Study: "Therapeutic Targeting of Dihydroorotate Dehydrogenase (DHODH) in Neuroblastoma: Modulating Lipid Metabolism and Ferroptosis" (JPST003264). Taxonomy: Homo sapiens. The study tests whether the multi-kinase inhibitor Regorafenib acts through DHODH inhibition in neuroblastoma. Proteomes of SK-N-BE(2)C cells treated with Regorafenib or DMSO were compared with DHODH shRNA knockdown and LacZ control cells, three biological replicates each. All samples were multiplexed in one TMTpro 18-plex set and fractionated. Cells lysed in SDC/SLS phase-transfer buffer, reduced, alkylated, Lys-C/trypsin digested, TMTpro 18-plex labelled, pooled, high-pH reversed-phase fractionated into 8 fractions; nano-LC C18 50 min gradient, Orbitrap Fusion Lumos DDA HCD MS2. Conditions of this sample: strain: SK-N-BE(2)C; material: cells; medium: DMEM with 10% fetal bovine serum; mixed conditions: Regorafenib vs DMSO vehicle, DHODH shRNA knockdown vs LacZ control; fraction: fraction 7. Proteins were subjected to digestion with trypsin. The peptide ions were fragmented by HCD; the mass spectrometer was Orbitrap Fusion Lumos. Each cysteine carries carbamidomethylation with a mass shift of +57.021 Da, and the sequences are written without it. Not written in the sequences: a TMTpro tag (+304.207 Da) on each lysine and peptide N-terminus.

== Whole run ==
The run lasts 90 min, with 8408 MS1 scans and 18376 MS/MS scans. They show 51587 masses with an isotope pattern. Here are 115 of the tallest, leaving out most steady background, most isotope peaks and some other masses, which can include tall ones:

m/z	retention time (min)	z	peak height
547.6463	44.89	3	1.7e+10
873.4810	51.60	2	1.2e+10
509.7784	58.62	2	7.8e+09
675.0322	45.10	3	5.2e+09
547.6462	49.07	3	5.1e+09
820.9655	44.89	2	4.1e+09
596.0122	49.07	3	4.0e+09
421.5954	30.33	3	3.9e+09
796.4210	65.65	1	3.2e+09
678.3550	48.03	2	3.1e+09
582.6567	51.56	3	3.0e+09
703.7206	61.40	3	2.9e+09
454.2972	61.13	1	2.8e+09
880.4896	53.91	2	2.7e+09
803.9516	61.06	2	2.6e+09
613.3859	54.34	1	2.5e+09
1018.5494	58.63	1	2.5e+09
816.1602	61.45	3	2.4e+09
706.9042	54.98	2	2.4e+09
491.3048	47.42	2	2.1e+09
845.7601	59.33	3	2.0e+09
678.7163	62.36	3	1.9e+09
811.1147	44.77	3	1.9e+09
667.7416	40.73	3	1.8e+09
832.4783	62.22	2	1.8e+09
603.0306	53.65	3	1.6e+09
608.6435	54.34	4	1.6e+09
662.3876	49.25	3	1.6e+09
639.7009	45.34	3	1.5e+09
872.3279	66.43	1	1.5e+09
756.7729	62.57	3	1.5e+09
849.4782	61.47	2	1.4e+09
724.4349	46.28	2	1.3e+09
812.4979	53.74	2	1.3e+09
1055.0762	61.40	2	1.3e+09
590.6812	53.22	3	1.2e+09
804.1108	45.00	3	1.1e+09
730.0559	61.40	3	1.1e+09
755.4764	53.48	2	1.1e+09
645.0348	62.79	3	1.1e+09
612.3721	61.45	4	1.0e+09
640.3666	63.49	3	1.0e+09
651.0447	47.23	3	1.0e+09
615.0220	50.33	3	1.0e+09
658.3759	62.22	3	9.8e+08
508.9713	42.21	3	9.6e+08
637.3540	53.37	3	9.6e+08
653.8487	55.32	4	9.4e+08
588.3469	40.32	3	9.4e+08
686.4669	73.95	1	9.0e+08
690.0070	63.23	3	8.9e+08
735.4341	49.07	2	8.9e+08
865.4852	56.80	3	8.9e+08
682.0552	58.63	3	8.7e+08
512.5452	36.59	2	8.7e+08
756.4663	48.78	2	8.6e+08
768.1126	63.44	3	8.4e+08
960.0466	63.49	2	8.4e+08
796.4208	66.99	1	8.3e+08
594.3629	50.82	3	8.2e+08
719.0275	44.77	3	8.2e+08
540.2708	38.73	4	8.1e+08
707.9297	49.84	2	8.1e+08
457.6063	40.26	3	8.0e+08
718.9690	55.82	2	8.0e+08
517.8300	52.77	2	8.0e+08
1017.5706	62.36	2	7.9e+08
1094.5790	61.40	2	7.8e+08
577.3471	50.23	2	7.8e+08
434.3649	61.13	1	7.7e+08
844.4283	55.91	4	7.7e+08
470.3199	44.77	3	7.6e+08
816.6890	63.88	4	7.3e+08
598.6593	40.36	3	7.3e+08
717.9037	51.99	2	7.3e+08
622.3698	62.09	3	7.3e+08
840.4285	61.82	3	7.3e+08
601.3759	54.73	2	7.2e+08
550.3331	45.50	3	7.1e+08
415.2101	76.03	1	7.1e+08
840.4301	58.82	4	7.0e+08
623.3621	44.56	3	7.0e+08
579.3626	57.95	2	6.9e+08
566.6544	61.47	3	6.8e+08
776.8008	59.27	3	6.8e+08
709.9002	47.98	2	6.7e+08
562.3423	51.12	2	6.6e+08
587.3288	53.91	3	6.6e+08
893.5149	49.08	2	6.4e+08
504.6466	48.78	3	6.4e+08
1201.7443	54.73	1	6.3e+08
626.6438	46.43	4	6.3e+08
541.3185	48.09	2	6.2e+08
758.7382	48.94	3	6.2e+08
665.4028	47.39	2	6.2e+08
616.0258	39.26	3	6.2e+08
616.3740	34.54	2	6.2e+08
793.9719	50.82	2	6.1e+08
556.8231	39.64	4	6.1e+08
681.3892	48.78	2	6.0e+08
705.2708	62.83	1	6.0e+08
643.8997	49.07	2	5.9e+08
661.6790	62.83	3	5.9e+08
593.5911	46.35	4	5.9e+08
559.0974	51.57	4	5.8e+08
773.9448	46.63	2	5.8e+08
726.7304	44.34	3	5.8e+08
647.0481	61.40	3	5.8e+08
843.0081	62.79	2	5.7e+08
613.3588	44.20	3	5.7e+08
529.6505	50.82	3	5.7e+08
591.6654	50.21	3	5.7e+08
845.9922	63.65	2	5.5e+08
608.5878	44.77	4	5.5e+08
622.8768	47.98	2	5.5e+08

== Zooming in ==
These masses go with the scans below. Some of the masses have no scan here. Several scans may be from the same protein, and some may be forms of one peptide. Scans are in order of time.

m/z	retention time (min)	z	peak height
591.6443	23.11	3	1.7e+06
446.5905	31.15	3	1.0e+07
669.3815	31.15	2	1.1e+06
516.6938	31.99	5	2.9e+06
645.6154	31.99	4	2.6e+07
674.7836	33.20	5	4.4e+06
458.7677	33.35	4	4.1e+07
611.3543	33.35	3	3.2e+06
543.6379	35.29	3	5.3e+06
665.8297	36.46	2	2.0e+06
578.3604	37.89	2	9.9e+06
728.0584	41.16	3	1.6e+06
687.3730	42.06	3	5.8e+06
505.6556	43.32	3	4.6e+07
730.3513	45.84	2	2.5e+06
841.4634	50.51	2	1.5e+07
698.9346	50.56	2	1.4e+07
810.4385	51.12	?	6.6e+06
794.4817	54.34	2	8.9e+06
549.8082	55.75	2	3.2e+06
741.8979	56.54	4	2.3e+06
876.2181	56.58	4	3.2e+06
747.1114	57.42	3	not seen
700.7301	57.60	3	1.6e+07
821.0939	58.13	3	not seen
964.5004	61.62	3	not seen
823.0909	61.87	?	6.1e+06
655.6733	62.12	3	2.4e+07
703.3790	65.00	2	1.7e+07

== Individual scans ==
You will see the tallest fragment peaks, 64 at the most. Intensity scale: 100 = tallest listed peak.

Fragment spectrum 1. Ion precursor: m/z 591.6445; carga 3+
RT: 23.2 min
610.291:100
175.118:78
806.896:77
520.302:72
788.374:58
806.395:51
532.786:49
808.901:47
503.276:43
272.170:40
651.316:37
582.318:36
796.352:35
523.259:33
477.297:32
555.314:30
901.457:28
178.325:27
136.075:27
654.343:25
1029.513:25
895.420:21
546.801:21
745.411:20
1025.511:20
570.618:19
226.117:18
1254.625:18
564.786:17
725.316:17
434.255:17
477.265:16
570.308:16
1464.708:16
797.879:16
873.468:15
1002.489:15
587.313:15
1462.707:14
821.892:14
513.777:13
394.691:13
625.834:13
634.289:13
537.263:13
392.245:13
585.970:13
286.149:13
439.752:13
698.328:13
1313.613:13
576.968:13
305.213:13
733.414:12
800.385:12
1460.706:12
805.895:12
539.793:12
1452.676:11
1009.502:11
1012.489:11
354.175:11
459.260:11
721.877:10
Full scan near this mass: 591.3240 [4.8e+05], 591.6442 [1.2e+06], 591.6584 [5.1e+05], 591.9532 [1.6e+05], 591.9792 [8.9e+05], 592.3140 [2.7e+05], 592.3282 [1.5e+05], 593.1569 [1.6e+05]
Hits:
- RSTTQVADSGYQR - confident
Labelled peaks:
imm(Y) 136.075
y1 175.118
y2-NH3 286.149
cleaved tag 305.213
b5^2 439.752
y4 523.259
b8^2 582.318
precursor-NH3^3 585.970
y5 610.291
b9^2 625.834
b10^2 654.343
y6 725.316
b4-NH3 733.414
y7 796.352
y8 895.420

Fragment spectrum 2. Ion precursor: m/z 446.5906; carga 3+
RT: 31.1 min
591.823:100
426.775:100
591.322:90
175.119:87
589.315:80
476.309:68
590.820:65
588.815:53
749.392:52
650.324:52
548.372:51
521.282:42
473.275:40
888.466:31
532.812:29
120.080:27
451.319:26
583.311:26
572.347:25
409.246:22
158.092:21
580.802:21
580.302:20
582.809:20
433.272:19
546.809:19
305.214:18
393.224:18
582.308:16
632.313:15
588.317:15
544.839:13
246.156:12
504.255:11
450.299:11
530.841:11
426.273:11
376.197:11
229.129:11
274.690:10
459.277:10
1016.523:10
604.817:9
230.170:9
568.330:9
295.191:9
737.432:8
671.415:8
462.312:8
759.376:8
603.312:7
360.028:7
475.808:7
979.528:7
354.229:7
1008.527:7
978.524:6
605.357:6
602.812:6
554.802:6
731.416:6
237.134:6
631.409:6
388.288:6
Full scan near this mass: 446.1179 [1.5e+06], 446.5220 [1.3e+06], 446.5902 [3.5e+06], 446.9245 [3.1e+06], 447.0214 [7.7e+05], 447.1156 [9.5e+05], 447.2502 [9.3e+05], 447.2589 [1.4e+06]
Hits:
- QRVEQFAR - confident
Labelled peaks:
imm(F) 120.080
y1-NH3 158.092
y1 175.119
y2-NH3 229.129
y2 246.156
b2^2 295.191
cleaved tag 305.214
y3-NH3 376.197
y3 393.224
b4^2 409.246
b1 433.272
b5^2 473.275
y4-NH3 504.255
y4 521.282
b6^2 546.809
b2-NH3 572.347
y5-H2O 632.313
y5 650.324
b3-NH3 671.415
y6 749.392
y7-NH3 888.466

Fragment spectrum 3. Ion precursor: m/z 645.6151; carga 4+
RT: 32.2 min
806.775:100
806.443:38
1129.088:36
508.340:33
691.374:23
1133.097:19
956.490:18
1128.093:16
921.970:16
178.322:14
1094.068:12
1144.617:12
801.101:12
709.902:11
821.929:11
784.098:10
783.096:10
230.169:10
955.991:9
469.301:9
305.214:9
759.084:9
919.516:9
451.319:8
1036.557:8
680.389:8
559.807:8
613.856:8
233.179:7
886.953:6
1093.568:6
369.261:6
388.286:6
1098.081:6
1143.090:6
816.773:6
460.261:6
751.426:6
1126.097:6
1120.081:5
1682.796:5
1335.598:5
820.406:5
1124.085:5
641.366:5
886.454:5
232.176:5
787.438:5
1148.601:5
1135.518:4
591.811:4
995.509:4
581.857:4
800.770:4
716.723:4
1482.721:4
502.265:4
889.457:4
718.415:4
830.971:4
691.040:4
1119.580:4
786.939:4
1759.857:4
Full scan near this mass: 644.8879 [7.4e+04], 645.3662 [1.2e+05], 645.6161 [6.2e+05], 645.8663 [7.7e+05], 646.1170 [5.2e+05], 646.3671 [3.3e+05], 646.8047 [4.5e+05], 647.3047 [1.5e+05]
Hits:
- KAEGGGGGGRPGAPAAGDGK - fairly confident
Labelled peaks:
cleaved tag 305.214
b1^2 369.261
y1 451.319
y7^2 460.261
b3^2 469.301
y2 508.340
y4 680.389
b18^3 691.374
b10-NH3^2 709.902
b10^2 718.415
y5 751.426
b12-NH3^2 786.939
b12-NH3^2 isotope 787.438
y17^2 821.929
b13^2 830.971
y18^2 886.454
y18^2 isotope 886.953
y7 919.516
y19^2 921.970
b18^2 1036.557
y10 1144.617

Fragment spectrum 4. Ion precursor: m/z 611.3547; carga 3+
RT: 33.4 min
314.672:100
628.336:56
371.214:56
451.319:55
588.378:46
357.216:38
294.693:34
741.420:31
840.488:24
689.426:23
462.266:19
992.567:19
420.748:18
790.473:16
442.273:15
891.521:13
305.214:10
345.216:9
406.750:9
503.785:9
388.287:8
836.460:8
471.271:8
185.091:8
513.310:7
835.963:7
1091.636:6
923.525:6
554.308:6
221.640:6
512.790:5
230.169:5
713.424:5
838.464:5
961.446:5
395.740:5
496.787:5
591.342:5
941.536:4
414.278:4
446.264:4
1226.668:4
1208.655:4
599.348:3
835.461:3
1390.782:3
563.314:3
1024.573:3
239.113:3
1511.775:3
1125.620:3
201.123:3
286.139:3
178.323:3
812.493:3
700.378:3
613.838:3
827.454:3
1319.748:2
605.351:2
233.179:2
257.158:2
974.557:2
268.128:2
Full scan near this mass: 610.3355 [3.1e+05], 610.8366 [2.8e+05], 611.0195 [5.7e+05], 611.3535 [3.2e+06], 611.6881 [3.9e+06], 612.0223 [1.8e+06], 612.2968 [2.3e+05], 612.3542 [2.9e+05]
Hits:
- HADIVTTTTHK - confident
Labelled peaks:
int(VT) 201.123
b1^2 221.640
int(TH) 239.113
b2^2 257.158
y2^2 294.693
cleaved tag 305.214
b3^2 314.672
y3^2 345.216
b4^2 371.214
y4^2 395.740
a1 414.278
b5^2 420.748
b1 442.273
y5^2 446.264
y1 451.319
b6-H2O^2 462.266
b6^2 471.271
y6^2 496.787
b7-H2O^2 512.790
b2 513.310
b8-H2O^2 563.314
y2 588.378
precursor-H2O^3 605.351
b9-H2O^2 613.838
b3 628.336
y3 689.426
a4 713.424
b4 741.420
y4 790.473
a5 812.493
b5 840.488
y5 891.521
b6-H2O 923.525
b6 941.536
y6-H2O 974.557
y6 992.567
b7-H2O 1024.573
y7 1091.636
b8-H2O 1125.620
b9-H2O 1226.668
y9 1319.748
y10 1390.782

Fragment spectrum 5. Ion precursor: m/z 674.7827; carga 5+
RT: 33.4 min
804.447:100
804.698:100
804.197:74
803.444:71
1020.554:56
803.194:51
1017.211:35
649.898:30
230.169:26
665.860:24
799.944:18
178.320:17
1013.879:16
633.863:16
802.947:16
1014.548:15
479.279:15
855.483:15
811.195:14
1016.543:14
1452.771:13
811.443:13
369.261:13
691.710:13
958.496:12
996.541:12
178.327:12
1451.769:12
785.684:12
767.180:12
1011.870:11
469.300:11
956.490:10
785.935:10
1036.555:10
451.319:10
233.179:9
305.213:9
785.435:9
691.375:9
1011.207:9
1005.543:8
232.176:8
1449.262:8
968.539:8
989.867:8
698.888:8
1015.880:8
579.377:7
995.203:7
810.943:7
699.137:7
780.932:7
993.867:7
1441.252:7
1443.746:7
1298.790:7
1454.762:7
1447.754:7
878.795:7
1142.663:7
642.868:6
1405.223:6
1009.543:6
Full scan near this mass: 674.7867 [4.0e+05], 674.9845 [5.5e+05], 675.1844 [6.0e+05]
Compared with scan 3, this peptide measures about 790.45 Da heavier. Recurring here: that scan's b1^2, b3^2, b18^2, b18^3 and y1. Moved by the same mass, divided by the ion's charge: that scan's y2 to 1298.790 (y6 here), y7^2 to 855.483 (y11^2 here).
Hits:
- KAEGGGGGGRPGAPAAGDGKTEQK - fairly confident
Labelled peaks:
cleaved tag 305.213
b1^2 369.261
y1 451.319
b3^2 469.300
b10^3 479.279
y2 579.377
y6^2 649.898
b18^3 691.375
b18^3 isotope 691.710
y11^2 855.483
b18^2 1036.555
y6 1298.790
b23-NH3^2 1451.769

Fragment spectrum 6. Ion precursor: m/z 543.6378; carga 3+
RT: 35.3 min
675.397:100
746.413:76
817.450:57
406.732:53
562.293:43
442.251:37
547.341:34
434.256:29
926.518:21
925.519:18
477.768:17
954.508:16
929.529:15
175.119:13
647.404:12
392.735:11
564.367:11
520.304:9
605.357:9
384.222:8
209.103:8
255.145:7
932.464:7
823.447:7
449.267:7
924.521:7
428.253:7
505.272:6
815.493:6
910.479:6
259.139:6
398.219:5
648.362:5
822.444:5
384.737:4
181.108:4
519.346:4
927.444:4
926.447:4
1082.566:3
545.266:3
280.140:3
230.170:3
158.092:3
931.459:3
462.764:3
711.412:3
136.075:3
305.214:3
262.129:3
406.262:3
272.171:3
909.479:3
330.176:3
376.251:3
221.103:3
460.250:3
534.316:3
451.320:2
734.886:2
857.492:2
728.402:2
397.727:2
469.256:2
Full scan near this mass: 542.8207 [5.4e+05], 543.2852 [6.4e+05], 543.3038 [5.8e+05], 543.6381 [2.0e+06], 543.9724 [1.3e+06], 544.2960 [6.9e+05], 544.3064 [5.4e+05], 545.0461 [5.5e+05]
Hits:
- ELQHAALGGTATR - confident
Labelled peaks:
y1-NH3 158.092
y1 175.119
int(HA-CO) 181.108
int(HA) 209.103
y2-NH3 259.139
int(HAA) 280.140
cleaved tag 305.214
y3-NH3 330.176
b4-H2O^2 397.727
b4-NH3^2 398.219
a1 406.262
b4^2 406.732
b1 434.256
b5^2 442.251
b6-NH3^2 469.256
b6^2 477.768
y5 505.272
a2 519.346
b7^2 534.316
y6-NH3 545.266
b2 547.341
y6 562.293
a3 647.404
b3 675.397
y8-H2O 728.402
y8 746.413
y9 817.450
y10 954.508
y11 1082.566

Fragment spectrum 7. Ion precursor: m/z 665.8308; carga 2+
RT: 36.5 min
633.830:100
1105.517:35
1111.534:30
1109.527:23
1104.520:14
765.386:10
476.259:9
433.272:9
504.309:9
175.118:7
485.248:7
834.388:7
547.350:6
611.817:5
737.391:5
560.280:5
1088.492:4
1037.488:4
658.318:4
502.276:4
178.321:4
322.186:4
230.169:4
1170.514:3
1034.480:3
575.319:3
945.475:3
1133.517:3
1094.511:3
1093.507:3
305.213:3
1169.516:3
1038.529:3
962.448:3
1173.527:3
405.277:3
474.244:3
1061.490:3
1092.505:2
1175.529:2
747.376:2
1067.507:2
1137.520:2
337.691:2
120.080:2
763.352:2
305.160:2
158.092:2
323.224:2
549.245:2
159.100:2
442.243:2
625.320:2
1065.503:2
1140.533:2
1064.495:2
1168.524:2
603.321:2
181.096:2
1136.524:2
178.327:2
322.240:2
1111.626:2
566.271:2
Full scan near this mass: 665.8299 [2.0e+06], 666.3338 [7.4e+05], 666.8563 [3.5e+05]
Hits:
- QACTPM(ox)FR - fairly confident
Labelled peaks:
imm(F) 120.080
y1-NH3 158.092
y1 175.118
y2-NH3 305.160
cleaved tag 305.213
y2 322.186
a1 405.277
b1 433.272
y4-CH4SO 502.276
b2 504.309
y4-NH3 549.245
y4 566.271
y5-CH4SO 603.321
precursor-CH4SO^2 633.830
a4 737.391
b4-H2O 747.376
y6-CH4SO 763.352
b4 765.386
y7-CH4SO 834.388
b6-CH4SO 945.475

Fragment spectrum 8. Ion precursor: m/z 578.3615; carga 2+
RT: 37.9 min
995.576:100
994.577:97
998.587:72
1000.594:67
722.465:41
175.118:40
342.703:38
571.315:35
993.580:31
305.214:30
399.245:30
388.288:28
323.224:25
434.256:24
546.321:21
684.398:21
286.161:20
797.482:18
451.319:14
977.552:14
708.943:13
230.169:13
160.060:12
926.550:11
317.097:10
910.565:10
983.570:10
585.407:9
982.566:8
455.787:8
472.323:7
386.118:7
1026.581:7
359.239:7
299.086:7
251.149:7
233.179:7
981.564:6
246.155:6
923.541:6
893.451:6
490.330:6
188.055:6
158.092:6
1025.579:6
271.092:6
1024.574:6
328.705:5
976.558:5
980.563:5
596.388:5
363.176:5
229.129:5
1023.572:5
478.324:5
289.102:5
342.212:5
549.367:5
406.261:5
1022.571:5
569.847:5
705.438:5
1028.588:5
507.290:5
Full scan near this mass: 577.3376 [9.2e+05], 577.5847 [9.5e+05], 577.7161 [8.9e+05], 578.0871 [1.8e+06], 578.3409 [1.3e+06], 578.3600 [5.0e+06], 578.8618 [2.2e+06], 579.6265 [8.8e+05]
Hits:
- EHLLLAR - confident
Labelled peaks:
y1-NH3 158.092
y1 175.118
y2-NH3 229.129
y2 246.155
cleaved tag 305.214
y3-NH3 342.212
y3 359.239
b4^2 399.245
a1 406.261
b1 434.256
b5^2 455.787
y4 472.323
precursor-NH3^2 569.847
b2 571.315
y5 585.407
b3 684.398
y6-NH3 705.438
y6 722.465
b4 797.482
b5 910.565

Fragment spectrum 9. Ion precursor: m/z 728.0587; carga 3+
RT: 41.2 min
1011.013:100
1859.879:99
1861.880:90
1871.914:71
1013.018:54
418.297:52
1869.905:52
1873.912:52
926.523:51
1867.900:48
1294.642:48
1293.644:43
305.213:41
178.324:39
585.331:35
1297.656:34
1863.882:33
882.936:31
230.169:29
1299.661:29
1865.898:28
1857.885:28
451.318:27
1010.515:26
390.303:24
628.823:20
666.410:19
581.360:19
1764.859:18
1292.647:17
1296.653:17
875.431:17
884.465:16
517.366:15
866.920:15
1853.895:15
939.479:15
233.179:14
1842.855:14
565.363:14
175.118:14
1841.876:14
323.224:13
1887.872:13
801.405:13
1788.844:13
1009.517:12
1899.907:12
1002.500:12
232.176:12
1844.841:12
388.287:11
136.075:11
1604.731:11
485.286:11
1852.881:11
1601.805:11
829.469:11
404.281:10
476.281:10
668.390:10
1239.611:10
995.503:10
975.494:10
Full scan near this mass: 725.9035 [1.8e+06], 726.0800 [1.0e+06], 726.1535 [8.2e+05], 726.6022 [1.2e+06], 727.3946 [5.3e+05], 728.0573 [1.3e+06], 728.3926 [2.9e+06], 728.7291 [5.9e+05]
Hits:
- LYSSEESRPYTNK - confident
Labelled peaks:
imm(Y) 136.075
cleaved tag 305.213
a1 390.303
b1 418.297
y1 451.318
y2 565.363
b2 581.360
y7^2 585.331
b8^2 628.823
y3 666.410
b3 668.390
y11^2 801.405
y4 829.469
y12^2 882.936
b5 884.465
y5 926.523
b6-H2O 995.503
b8-NH3 1239.611
y11 1601.805
y12 1764.859

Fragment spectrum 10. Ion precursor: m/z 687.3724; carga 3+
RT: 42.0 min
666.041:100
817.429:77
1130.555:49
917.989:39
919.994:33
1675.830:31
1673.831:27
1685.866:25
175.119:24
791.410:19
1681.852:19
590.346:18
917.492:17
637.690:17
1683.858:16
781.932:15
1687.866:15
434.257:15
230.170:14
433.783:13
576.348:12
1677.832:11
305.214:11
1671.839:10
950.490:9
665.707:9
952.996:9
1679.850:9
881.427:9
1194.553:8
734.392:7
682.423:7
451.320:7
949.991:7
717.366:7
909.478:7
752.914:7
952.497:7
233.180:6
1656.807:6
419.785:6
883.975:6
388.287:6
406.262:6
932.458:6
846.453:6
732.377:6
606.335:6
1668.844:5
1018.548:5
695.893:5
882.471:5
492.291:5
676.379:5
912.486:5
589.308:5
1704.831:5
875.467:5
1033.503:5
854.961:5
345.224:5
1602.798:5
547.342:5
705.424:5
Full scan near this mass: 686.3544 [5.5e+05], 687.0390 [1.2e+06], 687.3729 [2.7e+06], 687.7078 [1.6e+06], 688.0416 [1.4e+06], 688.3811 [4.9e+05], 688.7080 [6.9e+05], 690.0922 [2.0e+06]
Hits:
- EKPTDM(ox)QNFGLR - fairly confident
Labelled peaks:
y1 175.119
cleaved tag 305.214
y3 345.224
a1 406.262
b2^2 433.783
b1 434.257
y4 492.291
y5-NH3 589.308
b5^2 590.346
y5 606.335
precursor-CH4SO^3 666.041
y6-NH3 717.366
y6 734.392
y7-CH4SO 817.429
y7 881.427
y8-CH4SO 932.458
y9-CH4SO 1033.503
y10-CH4SO 1130.555
y10 1194.553

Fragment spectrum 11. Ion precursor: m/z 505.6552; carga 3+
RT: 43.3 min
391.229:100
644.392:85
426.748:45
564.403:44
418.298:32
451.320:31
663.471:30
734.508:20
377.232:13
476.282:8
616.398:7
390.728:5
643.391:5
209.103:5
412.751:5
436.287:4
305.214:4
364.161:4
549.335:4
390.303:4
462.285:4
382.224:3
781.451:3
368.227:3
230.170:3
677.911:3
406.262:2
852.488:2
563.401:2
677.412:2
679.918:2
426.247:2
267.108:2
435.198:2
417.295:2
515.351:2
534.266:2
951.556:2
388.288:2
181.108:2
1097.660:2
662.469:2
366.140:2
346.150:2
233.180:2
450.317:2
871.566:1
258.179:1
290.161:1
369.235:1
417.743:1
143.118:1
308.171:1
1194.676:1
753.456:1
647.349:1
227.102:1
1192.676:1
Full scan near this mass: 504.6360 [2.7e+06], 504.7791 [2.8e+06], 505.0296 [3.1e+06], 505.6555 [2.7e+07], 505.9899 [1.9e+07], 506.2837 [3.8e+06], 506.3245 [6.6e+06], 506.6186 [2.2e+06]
Hits:
- LPEHAVLK - confident
Labelled peaks:
int(HA-CO) 181.108
int(HA) 209.103
int(PE) 227.102
int(EH) 267.108
cleaved tag 305.214
int(HAV) 308.171
int(PEH-H2O) 346.150
int(PEH) 364.161
b4-H2O^2 382.224
a1 390.303
b4^2 391.229
b5-H2O^2 417.743
b1 418.298
b5^2 426.748
int(PEHA) 435.198
y5^2 436.287
y1 451.320
b6^2 476.282
b2 515.351
int(PEHAV) 534.266
y7^2 549.335
y2 564.403
a3 616.398
b3 644.392
int(PEHAVL) 647.349
y3 663.471
y4 734.508
a4 753.456
b4 781.451
b5 852.488
y5 871.566
b6 951.556
y7 1097.660

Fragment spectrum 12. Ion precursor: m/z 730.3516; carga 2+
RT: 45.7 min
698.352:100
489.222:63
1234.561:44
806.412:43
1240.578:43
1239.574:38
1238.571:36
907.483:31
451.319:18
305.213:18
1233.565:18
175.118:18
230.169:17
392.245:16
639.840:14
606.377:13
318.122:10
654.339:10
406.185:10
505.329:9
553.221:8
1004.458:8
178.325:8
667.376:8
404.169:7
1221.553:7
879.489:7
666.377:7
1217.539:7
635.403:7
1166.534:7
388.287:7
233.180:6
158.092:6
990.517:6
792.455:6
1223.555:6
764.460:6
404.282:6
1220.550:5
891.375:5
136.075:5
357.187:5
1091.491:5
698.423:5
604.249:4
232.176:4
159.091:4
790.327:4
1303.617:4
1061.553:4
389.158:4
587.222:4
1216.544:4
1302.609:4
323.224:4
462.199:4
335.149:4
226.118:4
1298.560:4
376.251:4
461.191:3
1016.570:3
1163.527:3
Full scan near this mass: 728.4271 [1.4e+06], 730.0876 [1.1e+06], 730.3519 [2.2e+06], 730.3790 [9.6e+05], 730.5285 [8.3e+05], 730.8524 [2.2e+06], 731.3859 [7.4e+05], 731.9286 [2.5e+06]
Hits:
- SLTWDM(ox)ACR - confident
Labelled peaks:
y1-NH3 158.092
imm(W) 159.091
y1 175.118
cleaved tag 305.213
y2-NH3 318.122
y2 335.149
y3-NH3 389.158
b1 392.245
y3 406.185
y4-CH4SO 489.222
b2 505.329
y4 553.221
y5-CH4SO 604.249
b3 606.377
precursor-CH4SO^2 698.352
a4 764.460
y6-CH4SO 790.327
b4 792.455
a5 879.489
y7-CH4SO 891.375
b5 907.483
b6-CH4SO 990.517
y8-CH4SO 1004.458
b7-CH4SO 1061.553

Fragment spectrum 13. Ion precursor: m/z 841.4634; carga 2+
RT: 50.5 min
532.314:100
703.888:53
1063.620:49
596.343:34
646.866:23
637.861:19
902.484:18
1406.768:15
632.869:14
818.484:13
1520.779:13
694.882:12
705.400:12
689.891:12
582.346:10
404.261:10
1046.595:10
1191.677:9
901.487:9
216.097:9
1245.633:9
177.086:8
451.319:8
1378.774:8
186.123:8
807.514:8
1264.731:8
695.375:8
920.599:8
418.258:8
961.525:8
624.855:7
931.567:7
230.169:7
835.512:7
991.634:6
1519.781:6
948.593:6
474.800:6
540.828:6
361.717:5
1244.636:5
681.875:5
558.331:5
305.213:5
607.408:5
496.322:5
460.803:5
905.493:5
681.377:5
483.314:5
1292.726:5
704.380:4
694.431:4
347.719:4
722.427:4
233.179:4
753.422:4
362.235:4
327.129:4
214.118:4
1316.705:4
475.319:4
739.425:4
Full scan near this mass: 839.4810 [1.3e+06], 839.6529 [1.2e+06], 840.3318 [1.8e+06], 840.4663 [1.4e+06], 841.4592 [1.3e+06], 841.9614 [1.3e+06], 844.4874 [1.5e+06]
Hits:
- RNFILDQTNVSA - confident
Labelled peaks:
y2 177.086
int(NV-CO) 186.123
int(NV) 214.118
int(TN) 216.097
cleaved tag 305.213
b6^2 532.314
b2-NH3 558.331
b7^2 596.343
b8-H2O^2 637.861
b8^2 646.866
a3 694.431
b9-H2O^2 694.882
b9-NH3^2 695.375
b9^2 703.888
b3-NH3 705.400
b3 722.427
b10^2 753.422
a4 807.514
b4-NH3 818.484
b4 835.512
a5 920.599
b5-NH3 931.567
b5 948.593
b6-NH3 1046.595
b6 1063.620
b7 1191.677
a8 1264.731
b8 1292.726
a9 1378.774
b9 1406.768

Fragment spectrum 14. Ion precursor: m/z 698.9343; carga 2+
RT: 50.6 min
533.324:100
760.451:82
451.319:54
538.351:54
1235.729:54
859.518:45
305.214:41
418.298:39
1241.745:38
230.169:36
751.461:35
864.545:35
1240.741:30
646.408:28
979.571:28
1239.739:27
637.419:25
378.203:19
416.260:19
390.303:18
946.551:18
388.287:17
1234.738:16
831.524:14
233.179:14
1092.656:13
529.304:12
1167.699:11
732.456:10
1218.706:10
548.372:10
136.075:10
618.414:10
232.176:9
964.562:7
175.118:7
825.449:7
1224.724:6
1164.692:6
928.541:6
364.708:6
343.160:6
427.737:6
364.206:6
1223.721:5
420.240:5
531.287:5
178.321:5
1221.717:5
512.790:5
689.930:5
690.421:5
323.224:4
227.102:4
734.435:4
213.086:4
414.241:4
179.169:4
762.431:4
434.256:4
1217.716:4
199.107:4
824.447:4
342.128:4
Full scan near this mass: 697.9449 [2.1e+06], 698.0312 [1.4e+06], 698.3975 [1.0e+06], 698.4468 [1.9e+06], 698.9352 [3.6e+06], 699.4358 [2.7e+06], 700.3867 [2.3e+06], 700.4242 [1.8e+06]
Hits:
- LDINVSK - confident
Labelled peaks:
cleaved tag 305.214
int(DIN) 343.160
a1 390.303
b1 418.298
y1 451.319
b2 533.324
y2 538.351
a3 618.414
y3 637.419
b3 646.408
precursor-H2O^2 689.930
precursor-NH3^2 690.421
a4 732.456
y4-NH3 734.435
y4 751.461
b4 760.451
a5 831.524
b5 859.518
y5 864.545
b6-H2O 928.541
b6 946.551
y6 979.571

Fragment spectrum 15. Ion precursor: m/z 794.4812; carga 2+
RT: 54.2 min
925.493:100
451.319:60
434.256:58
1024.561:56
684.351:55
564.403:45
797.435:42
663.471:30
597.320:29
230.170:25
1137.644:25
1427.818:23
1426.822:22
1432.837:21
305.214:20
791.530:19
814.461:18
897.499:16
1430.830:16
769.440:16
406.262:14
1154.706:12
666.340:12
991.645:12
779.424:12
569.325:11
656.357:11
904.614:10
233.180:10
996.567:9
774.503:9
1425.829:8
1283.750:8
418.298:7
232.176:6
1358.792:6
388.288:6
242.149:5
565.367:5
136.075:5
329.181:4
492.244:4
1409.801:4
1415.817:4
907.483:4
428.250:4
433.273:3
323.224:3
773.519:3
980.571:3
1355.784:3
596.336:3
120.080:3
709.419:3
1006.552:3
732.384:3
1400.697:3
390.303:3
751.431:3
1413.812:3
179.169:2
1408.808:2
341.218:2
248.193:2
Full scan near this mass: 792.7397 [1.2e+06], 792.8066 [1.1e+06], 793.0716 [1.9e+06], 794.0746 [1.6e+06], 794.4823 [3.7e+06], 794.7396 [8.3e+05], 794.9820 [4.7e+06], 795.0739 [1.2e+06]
Hits:
- EYSLQVLK - confident
Labelled peaks:
imm(Y) 136.075
int(LQ) 242.149
cleaved tag 305.214
int(SLQ) 329.181
int(LQV) 341.218
a1 406.262
int(SLQV) 428.250
b1 434.256
y1 451.319
int(YSLQ) 492.244
y2 564.403
a2 569.325
b2 597.320
a3 656.357
y3 663.471
b3-H2O 666.340
b3 684.351
a4 769.440
y4-H2O 773.519
y4-NH3 774.503
b4-H2O 779.424
y4 791.530
b4 797.435
a5 897.499
y5 904.614
b5-H2O 907.483
b5 925.493
y6 991.645
a6 996.567
b6-H2O 1006.552
b6 1024.561
b7 1137.644
y7 1154.706

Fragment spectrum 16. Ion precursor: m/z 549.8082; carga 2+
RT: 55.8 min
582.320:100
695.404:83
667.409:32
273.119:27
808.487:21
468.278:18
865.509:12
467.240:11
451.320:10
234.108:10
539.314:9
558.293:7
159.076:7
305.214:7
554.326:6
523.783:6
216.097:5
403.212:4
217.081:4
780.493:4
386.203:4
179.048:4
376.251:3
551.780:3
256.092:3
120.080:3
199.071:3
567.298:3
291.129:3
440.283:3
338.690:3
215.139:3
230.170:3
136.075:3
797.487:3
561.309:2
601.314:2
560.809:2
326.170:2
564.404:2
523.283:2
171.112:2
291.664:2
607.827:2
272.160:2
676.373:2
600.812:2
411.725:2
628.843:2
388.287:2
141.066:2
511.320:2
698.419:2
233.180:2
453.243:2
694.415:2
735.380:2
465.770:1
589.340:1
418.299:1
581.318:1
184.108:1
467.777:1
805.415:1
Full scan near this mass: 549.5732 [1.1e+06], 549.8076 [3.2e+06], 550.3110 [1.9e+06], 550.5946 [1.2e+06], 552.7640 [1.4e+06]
Hits:
- YNILGTN - fairly confident
Labelled peaks:
imm(Y) 136.075
int(GT-H2O) 141.066
int(GT) 159.076
int(LG) 171.112
y2-H2O 216.097
y2-NH3 217.081
y2 234.108
int(LGT) 272.160
y3-H2O 273.119
y3 291.129
cleaved tag 305.214
y4-H2O 386.203
a1 440.283
b1 468.278
a2 554.326
b2 582.320
a3 667.409
b3 695.404
a4 780.493
b4 808.487
b5 865.509

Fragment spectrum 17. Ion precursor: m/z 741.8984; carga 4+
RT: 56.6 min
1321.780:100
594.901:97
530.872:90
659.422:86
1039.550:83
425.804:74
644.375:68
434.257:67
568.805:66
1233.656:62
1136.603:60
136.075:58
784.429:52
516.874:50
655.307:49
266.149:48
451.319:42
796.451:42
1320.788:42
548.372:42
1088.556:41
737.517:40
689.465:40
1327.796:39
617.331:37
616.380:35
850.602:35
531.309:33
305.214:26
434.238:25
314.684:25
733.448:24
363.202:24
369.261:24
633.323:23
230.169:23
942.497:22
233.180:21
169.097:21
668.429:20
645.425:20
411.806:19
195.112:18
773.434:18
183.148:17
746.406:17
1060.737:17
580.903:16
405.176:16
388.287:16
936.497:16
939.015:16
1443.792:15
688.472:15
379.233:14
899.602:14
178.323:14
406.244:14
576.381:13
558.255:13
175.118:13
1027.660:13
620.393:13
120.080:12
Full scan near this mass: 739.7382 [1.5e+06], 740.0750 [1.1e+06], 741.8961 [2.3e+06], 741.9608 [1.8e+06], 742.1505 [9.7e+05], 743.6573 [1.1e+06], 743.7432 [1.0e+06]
Hits:
- EPPPAYEPPAPAPLPPPSAPSLQPSR - fairly confident
Labelled peaks:
imm(Y) 136.075
y1 175.118
int(PPA) 266.149
cleaved tag 305.214
int(PPPA) 363.202
int(PAPL) 379.233
int(PPAPA) 434.238
b1 434.257
b2 531.309
int(PPAYE) 558.255
y11^2 568.805
y12^2 617.331
int(PPPAYE) 655.307
y7 784.429
b5 796.451
y19^2 939.015
y9 942.497
y10 1039.550
b7 1088.556
y11 1136.603
y12 1233.656
y14 1443.792

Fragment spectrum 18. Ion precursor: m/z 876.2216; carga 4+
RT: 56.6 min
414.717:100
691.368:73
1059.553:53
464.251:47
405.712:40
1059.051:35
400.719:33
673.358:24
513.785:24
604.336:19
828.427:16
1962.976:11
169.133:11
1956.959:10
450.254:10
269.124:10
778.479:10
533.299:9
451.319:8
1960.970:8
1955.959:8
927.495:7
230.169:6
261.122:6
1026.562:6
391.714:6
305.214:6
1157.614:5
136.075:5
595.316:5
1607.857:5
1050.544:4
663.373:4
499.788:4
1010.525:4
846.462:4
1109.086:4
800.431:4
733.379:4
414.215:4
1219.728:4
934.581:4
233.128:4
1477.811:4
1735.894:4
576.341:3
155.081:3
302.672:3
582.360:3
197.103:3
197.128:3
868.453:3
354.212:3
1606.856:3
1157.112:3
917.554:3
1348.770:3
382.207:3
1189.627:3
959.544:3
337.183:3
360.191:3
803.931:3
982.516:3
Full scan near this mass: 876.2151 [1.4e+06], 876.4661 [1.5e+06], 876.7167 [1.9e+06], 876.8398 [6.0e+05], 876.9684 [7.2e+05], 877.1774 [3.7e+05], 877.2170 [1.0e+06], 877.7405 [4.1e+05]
Hits:
- NNASHVVYPVPGNLEEEEWVRPVMK - fairly confident
Labelled peaks:
imm(Y) 136.075
int(PG) 155.081
int(PV-CO) 169.133
int(PV) 197.128
int(YP-CO) 233.128
int(YP) 261.122
int(PGN) 269.124
cleaved tag 305.214
int(VYP) 360.191
int(PGNL) 382.207
b5-H2O^2 405.712
b5^2 414.717
y1 451.319
b6^2 464.251
b7^2 513.785
b2 533.299
a3 576.341
y2 582.360
b8^2 595.316
b3 604.336
a4 663.373
b4-H2O 673.358
b4 691.368
y4 778.479
a5 800.431
y10^2 803.931
b5 828.427
y11^2 868.453
y5-NH3 917.554
b6 927.495
y5 934.581
y14^2 1010.525
b7 1026.562
y15-NH3^2 1050.544
y15^2 1059.051
y15^2 isotope 1059.553
y17^2 1157.112
y17^2 isotope 1157.614
b8 1189.627
y7 1219.728
y8 1348.770
y9 1477.811
y10 1606.856
y10 isotope 1607.857
y11 1735.894

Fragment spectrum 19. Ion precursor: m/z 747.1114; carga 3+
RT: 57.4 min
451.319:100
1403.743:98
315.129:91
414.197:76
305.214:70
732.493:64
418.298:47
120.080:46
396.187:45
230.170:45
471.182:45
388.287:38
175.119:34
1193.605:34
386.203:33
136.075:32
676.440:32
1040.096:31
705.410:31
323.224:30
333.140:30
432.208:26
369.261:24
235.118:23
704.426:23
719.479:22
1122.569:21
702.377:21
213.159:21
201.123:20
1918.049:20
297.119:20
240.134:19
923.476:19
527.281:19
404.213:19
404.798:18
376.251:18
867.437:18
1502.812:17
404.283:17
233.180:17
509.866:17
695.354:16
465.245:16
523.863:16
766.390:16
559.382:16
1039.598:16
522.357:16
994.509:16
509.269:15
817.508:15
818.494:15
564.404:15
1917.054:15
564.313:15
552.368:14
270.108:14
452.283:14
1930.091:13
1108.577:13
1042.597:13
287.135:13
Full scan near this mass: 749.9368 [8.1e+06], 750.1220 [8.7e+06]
Hits:
- KVPLAQAGCLFTGIR - confident
Labelled peaks:
imm(F) 120.080
y1 175.119
cleaved tag 305.214
b1^2 369.261
b4^2 523.863
b5^2 559.382
y13^2 702.377
y8 923.476
y9 994.509
y10 1122.569
y11 1193.605
y13 1403.743
y14 1502.812

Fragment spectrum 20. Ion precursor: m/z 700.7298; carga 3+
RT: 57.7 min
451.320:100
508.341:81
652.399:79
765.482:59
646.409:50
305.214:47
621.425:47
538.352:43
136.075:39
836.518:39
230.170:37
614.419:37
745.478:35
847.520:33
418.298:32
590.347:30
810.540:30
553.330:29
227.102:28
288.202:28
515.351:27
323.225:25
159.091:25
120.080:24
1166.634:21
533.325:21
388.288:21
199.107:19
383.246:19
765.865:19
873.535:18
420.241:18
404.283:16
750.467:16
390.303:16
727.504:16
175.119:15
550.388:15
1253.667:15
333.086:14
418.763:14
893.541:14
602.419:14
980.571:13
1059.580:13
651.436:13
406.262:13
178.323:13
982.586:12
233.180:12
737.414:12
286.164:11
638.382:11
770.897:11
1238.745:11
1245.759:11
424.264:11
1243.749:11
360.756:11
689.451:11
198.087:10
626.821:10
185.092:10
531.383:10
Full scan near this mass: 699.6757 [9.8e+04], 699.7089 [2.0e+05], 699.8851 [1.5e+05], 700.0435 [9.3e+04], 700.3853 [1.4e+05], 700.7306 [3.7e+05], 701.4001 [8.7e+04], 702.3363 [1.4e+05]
Hits:
- TFVLAGSADSPELGK - confident
Labelled peaks:
imm(F) 120.080
cleaved tag 305.214
b1 406.262
y5^2 424.264
y1 451.320
y2 508.341
b2 553.330
y3 621.425
b3 652.399
y4 750.467
b4 765.482
b5 836.518
y5 847.520
b6 893.541
b7 980.571
b9 1166.634
b10 1253.667

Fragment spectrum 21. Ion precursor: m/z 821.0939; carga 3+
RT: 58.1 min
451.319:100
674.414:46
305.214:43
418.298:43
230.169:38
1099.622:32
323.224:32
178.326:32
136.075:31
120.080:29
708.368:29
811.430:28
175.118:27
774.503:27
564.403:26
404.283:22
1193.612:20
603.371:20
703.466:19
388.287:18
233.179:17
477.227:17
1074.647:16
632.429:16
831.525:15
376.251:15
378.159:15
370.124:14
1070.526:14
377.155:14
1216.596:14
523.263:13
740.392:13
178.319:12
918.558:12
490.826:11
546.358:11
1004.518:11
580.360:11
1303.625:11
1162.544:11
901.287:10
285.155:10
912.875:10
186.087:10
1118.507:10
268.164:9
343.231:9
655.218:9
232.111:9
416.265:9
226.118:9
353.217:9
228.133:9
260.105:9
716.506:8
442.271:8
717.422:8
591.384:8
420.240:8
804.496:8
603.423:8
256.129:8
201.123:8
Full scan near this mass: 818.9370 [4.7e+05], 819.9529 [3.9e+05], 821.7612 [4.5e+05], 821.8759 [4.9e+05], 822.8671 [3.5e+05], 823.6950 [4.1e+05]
Hits:
- ILTAAGSCDVVCVACEK - confident
Labelled peaks:
cleaved tag 305.214
b1 418.298
y1 451.319
y2 580.360
b3 632.429
b4 703.466
y3 740.392
b5 774.503
y4 811.430
b6 831.525
b7 918.558
y6 1070.526
b9 1193.612

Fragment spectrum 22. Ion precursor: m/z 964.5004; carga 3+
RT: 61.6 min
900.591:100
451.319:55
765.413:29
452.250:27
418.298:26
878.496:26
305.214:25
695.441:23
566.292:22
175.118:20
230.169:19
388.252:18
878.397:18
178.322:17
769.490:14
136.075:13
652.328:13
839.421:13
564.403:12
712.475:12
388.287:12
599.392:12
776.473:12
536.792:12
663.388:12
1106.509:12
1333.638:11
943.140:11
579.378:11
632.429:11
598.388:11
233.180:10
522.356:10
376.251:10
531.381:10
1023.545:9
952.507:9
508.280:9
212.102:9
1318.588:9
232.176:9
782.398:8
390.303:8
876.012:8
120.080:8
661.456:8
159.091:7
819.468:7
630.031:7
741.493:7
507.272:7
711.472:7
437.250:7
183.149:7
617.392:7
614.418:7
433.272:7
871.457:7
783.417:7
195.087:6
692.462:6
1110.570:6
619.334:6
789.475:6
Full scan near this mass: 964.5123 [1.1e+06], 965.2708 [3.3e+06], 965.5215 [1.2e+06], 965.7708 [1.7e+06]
Hits:
- DMTLIHGYFGSTQGLSDELAK - fairly confident
Labelled peaks:
imm(F) 120.080
imm(Y) 136.075
cleaved tag 305.214
y1 451.319
b6^2 508.280
y2 522.356
b7^2 536.792
b3 652.328
b4 765.413
b5 878.496
Likely interfering peptide: QGEYGLASICNGGGGASAMLIQK, charge 3, m/z 964.17; its peaks: y2 579.378, b3 619.334, y3 692.462, b4 782.398, b5 839.421, b6 952.507, b7 1023.545, b8 1110.570

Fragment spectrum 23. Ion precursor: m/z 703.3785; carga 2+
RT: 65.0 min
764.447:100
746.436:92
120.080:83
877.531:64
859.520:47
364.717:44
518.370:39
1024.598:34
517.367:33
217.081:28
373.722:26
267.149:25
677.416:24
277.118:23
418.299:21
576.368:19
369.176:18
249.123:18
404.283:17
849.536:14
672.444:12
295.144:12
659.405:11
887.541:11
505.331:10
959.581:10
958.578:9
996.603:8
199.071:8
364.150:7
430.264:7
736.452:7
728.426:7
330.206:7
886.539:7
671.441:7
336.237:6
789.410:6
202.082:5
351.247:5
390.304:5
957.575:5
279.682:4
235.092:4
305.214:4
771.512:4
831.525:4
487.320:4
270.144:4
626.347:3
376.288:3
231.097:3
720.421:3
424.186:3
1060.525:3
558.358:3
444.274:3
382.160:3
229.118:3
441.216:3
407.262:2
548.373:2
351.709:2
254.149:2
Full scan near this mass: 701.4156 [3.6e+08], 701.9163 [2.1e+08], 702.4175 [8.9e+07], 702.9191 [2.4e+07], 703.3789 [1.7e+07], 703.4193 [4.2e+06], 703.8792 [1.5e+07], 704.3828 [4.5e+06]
Hits:
- ISATSIFFES - confident
Labelled peaks:
imm(F) 120.080
y2-H2O 217.081
y2 235.092
int(FE-CO) 249.123
int(FF-CO) 267.149
int(FE) 277.118
int(FF) 295.144
cleaved tag 305.214
y3-H2O 364.150
y3 382.160
a1 390.304
b1 418.299
int(FFE) 424.186
b2-H2O 487.320
b2 505.331
a3 548.373
b3-H2O 558.358
b3 576.368
b4-H2O 659.405
b4 677.416
a5 736.452
b5-H2O 746.436
b5 764.447
a6 849.536
b6-H2O 859.520
b6 877.531
a7 996.603
b7 1024.598

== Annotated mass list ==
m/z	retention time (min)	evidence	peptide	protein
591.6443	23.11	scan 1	RSTTQVADSGYQR	EXOC4
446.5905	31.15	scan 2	QRVEQFAR	SHMT2
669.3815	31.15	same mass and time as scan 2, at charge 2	QRVEQFAR	SHMT2
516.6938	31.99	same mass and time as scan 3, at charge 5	KAEGGGGGGRPGAPAAGDGK	HNRNPU
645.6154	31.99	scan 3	KAEGGGGGGRPGAPAAGDGK	HNRNPU
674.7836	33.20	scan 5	KAEGGGGGGRPGAPAAGDGKTEQK	HNRNPU
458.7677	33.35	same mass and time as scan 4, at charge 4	HADIVTTTTHK	SHMT2
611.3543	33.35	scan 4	HADIVTTTTHK	SHMT2
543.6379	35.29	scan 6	ELQHAALGGTATR	SCAMP3
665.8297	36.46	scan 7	QACTPM(ox)FR	SHMT2
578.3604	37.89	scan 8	EHLLLAR	TUFM
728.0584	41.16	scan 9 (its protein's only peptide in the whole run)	LYSSEESRPYTNK	CDK13 (rests on one peptide)
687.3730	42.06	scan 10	EKPTDM(ox)QNFGLR	SMARCC2
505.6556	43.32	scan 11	LPEHAVLK	HNRNPU
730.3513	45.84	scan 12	SLTWDM(ox)ACR	TUFM
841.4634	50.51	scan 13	RNFILDQTNVSA	HNRNPU
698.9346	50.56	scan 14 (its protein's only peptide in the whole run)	LDINVSK	PRIM1 (rests on one peptide)
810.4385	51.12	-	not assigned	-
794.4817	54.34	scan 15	EYSLQVLK	SHMT2
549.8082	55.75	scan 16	YNILGTN	HNRNPU (or a close relative)
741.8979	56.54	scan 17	EPPPAYEPPAPAPLPPPSAPSLQPSR	SCAMP3
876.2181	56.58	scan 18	NNASHVVYPVPGNLEEEEWVRPVMK	SMARCC2
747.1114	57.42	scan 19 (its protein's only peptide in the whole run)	KVPLAQAGCLFTGIR	ARAP3 (rests on one peptide)
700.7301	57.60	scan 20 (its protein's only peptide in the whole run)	TFVLAGSADSPELGK	SYNM (rests on one peptide)
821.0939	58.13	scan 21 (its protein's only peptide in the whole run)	ILTAAGSCDVVCVACEK	HIRA (rests on one peptide)
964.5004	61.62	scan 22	DMTLIHGYFGSTQGLSDELAK	EXOC3
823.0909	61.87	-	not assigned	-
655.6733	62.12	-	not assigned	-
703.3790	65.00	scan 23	ISATSIFFES	SHMT2 (or a close relative)

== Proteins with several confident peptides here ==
- Scans 2, 4, 7, 15 and 23: 5 peptides of Serine hydroxymethyltransferase, mitochondrial (SHMT2, P34897). These scans cover residues 183-192, 270-280, 341-356 and 487-494 of its 504 residues. 1 of the peptides could also come from a close relative.
- Scans 3, 5, 11, 13 and 16: 5 peptides of Heterogeneous nuclear ribonucleoprotein U (HNRNPU, Q00839). These scans cover residues 215-238, 525-531, 575-586 and 628-635 of its 825 residues. 1 of the peptides could also come from a close relative.
- Scans 6 and 17: 2 peptides of Secretory carrier-associated membrane protein 3 (SCAMP3, O14828). These scans cover residues 48-73 and 119-131 of its 347 residues.
- Scans 8 and 12: 2 peptides of Elongation factor Tu, mitochondrial (TUFM, P49411). These scans cover residues 166-172 and 383-391 of its 455 residues.
- Scans 10 and 18: 2 peptides of SWI/SNF complex subunit SMARCC2 (SMARCC2, Q8TAQ2). These scans cover residues 172-196 and 567-578 of its 1214 residues.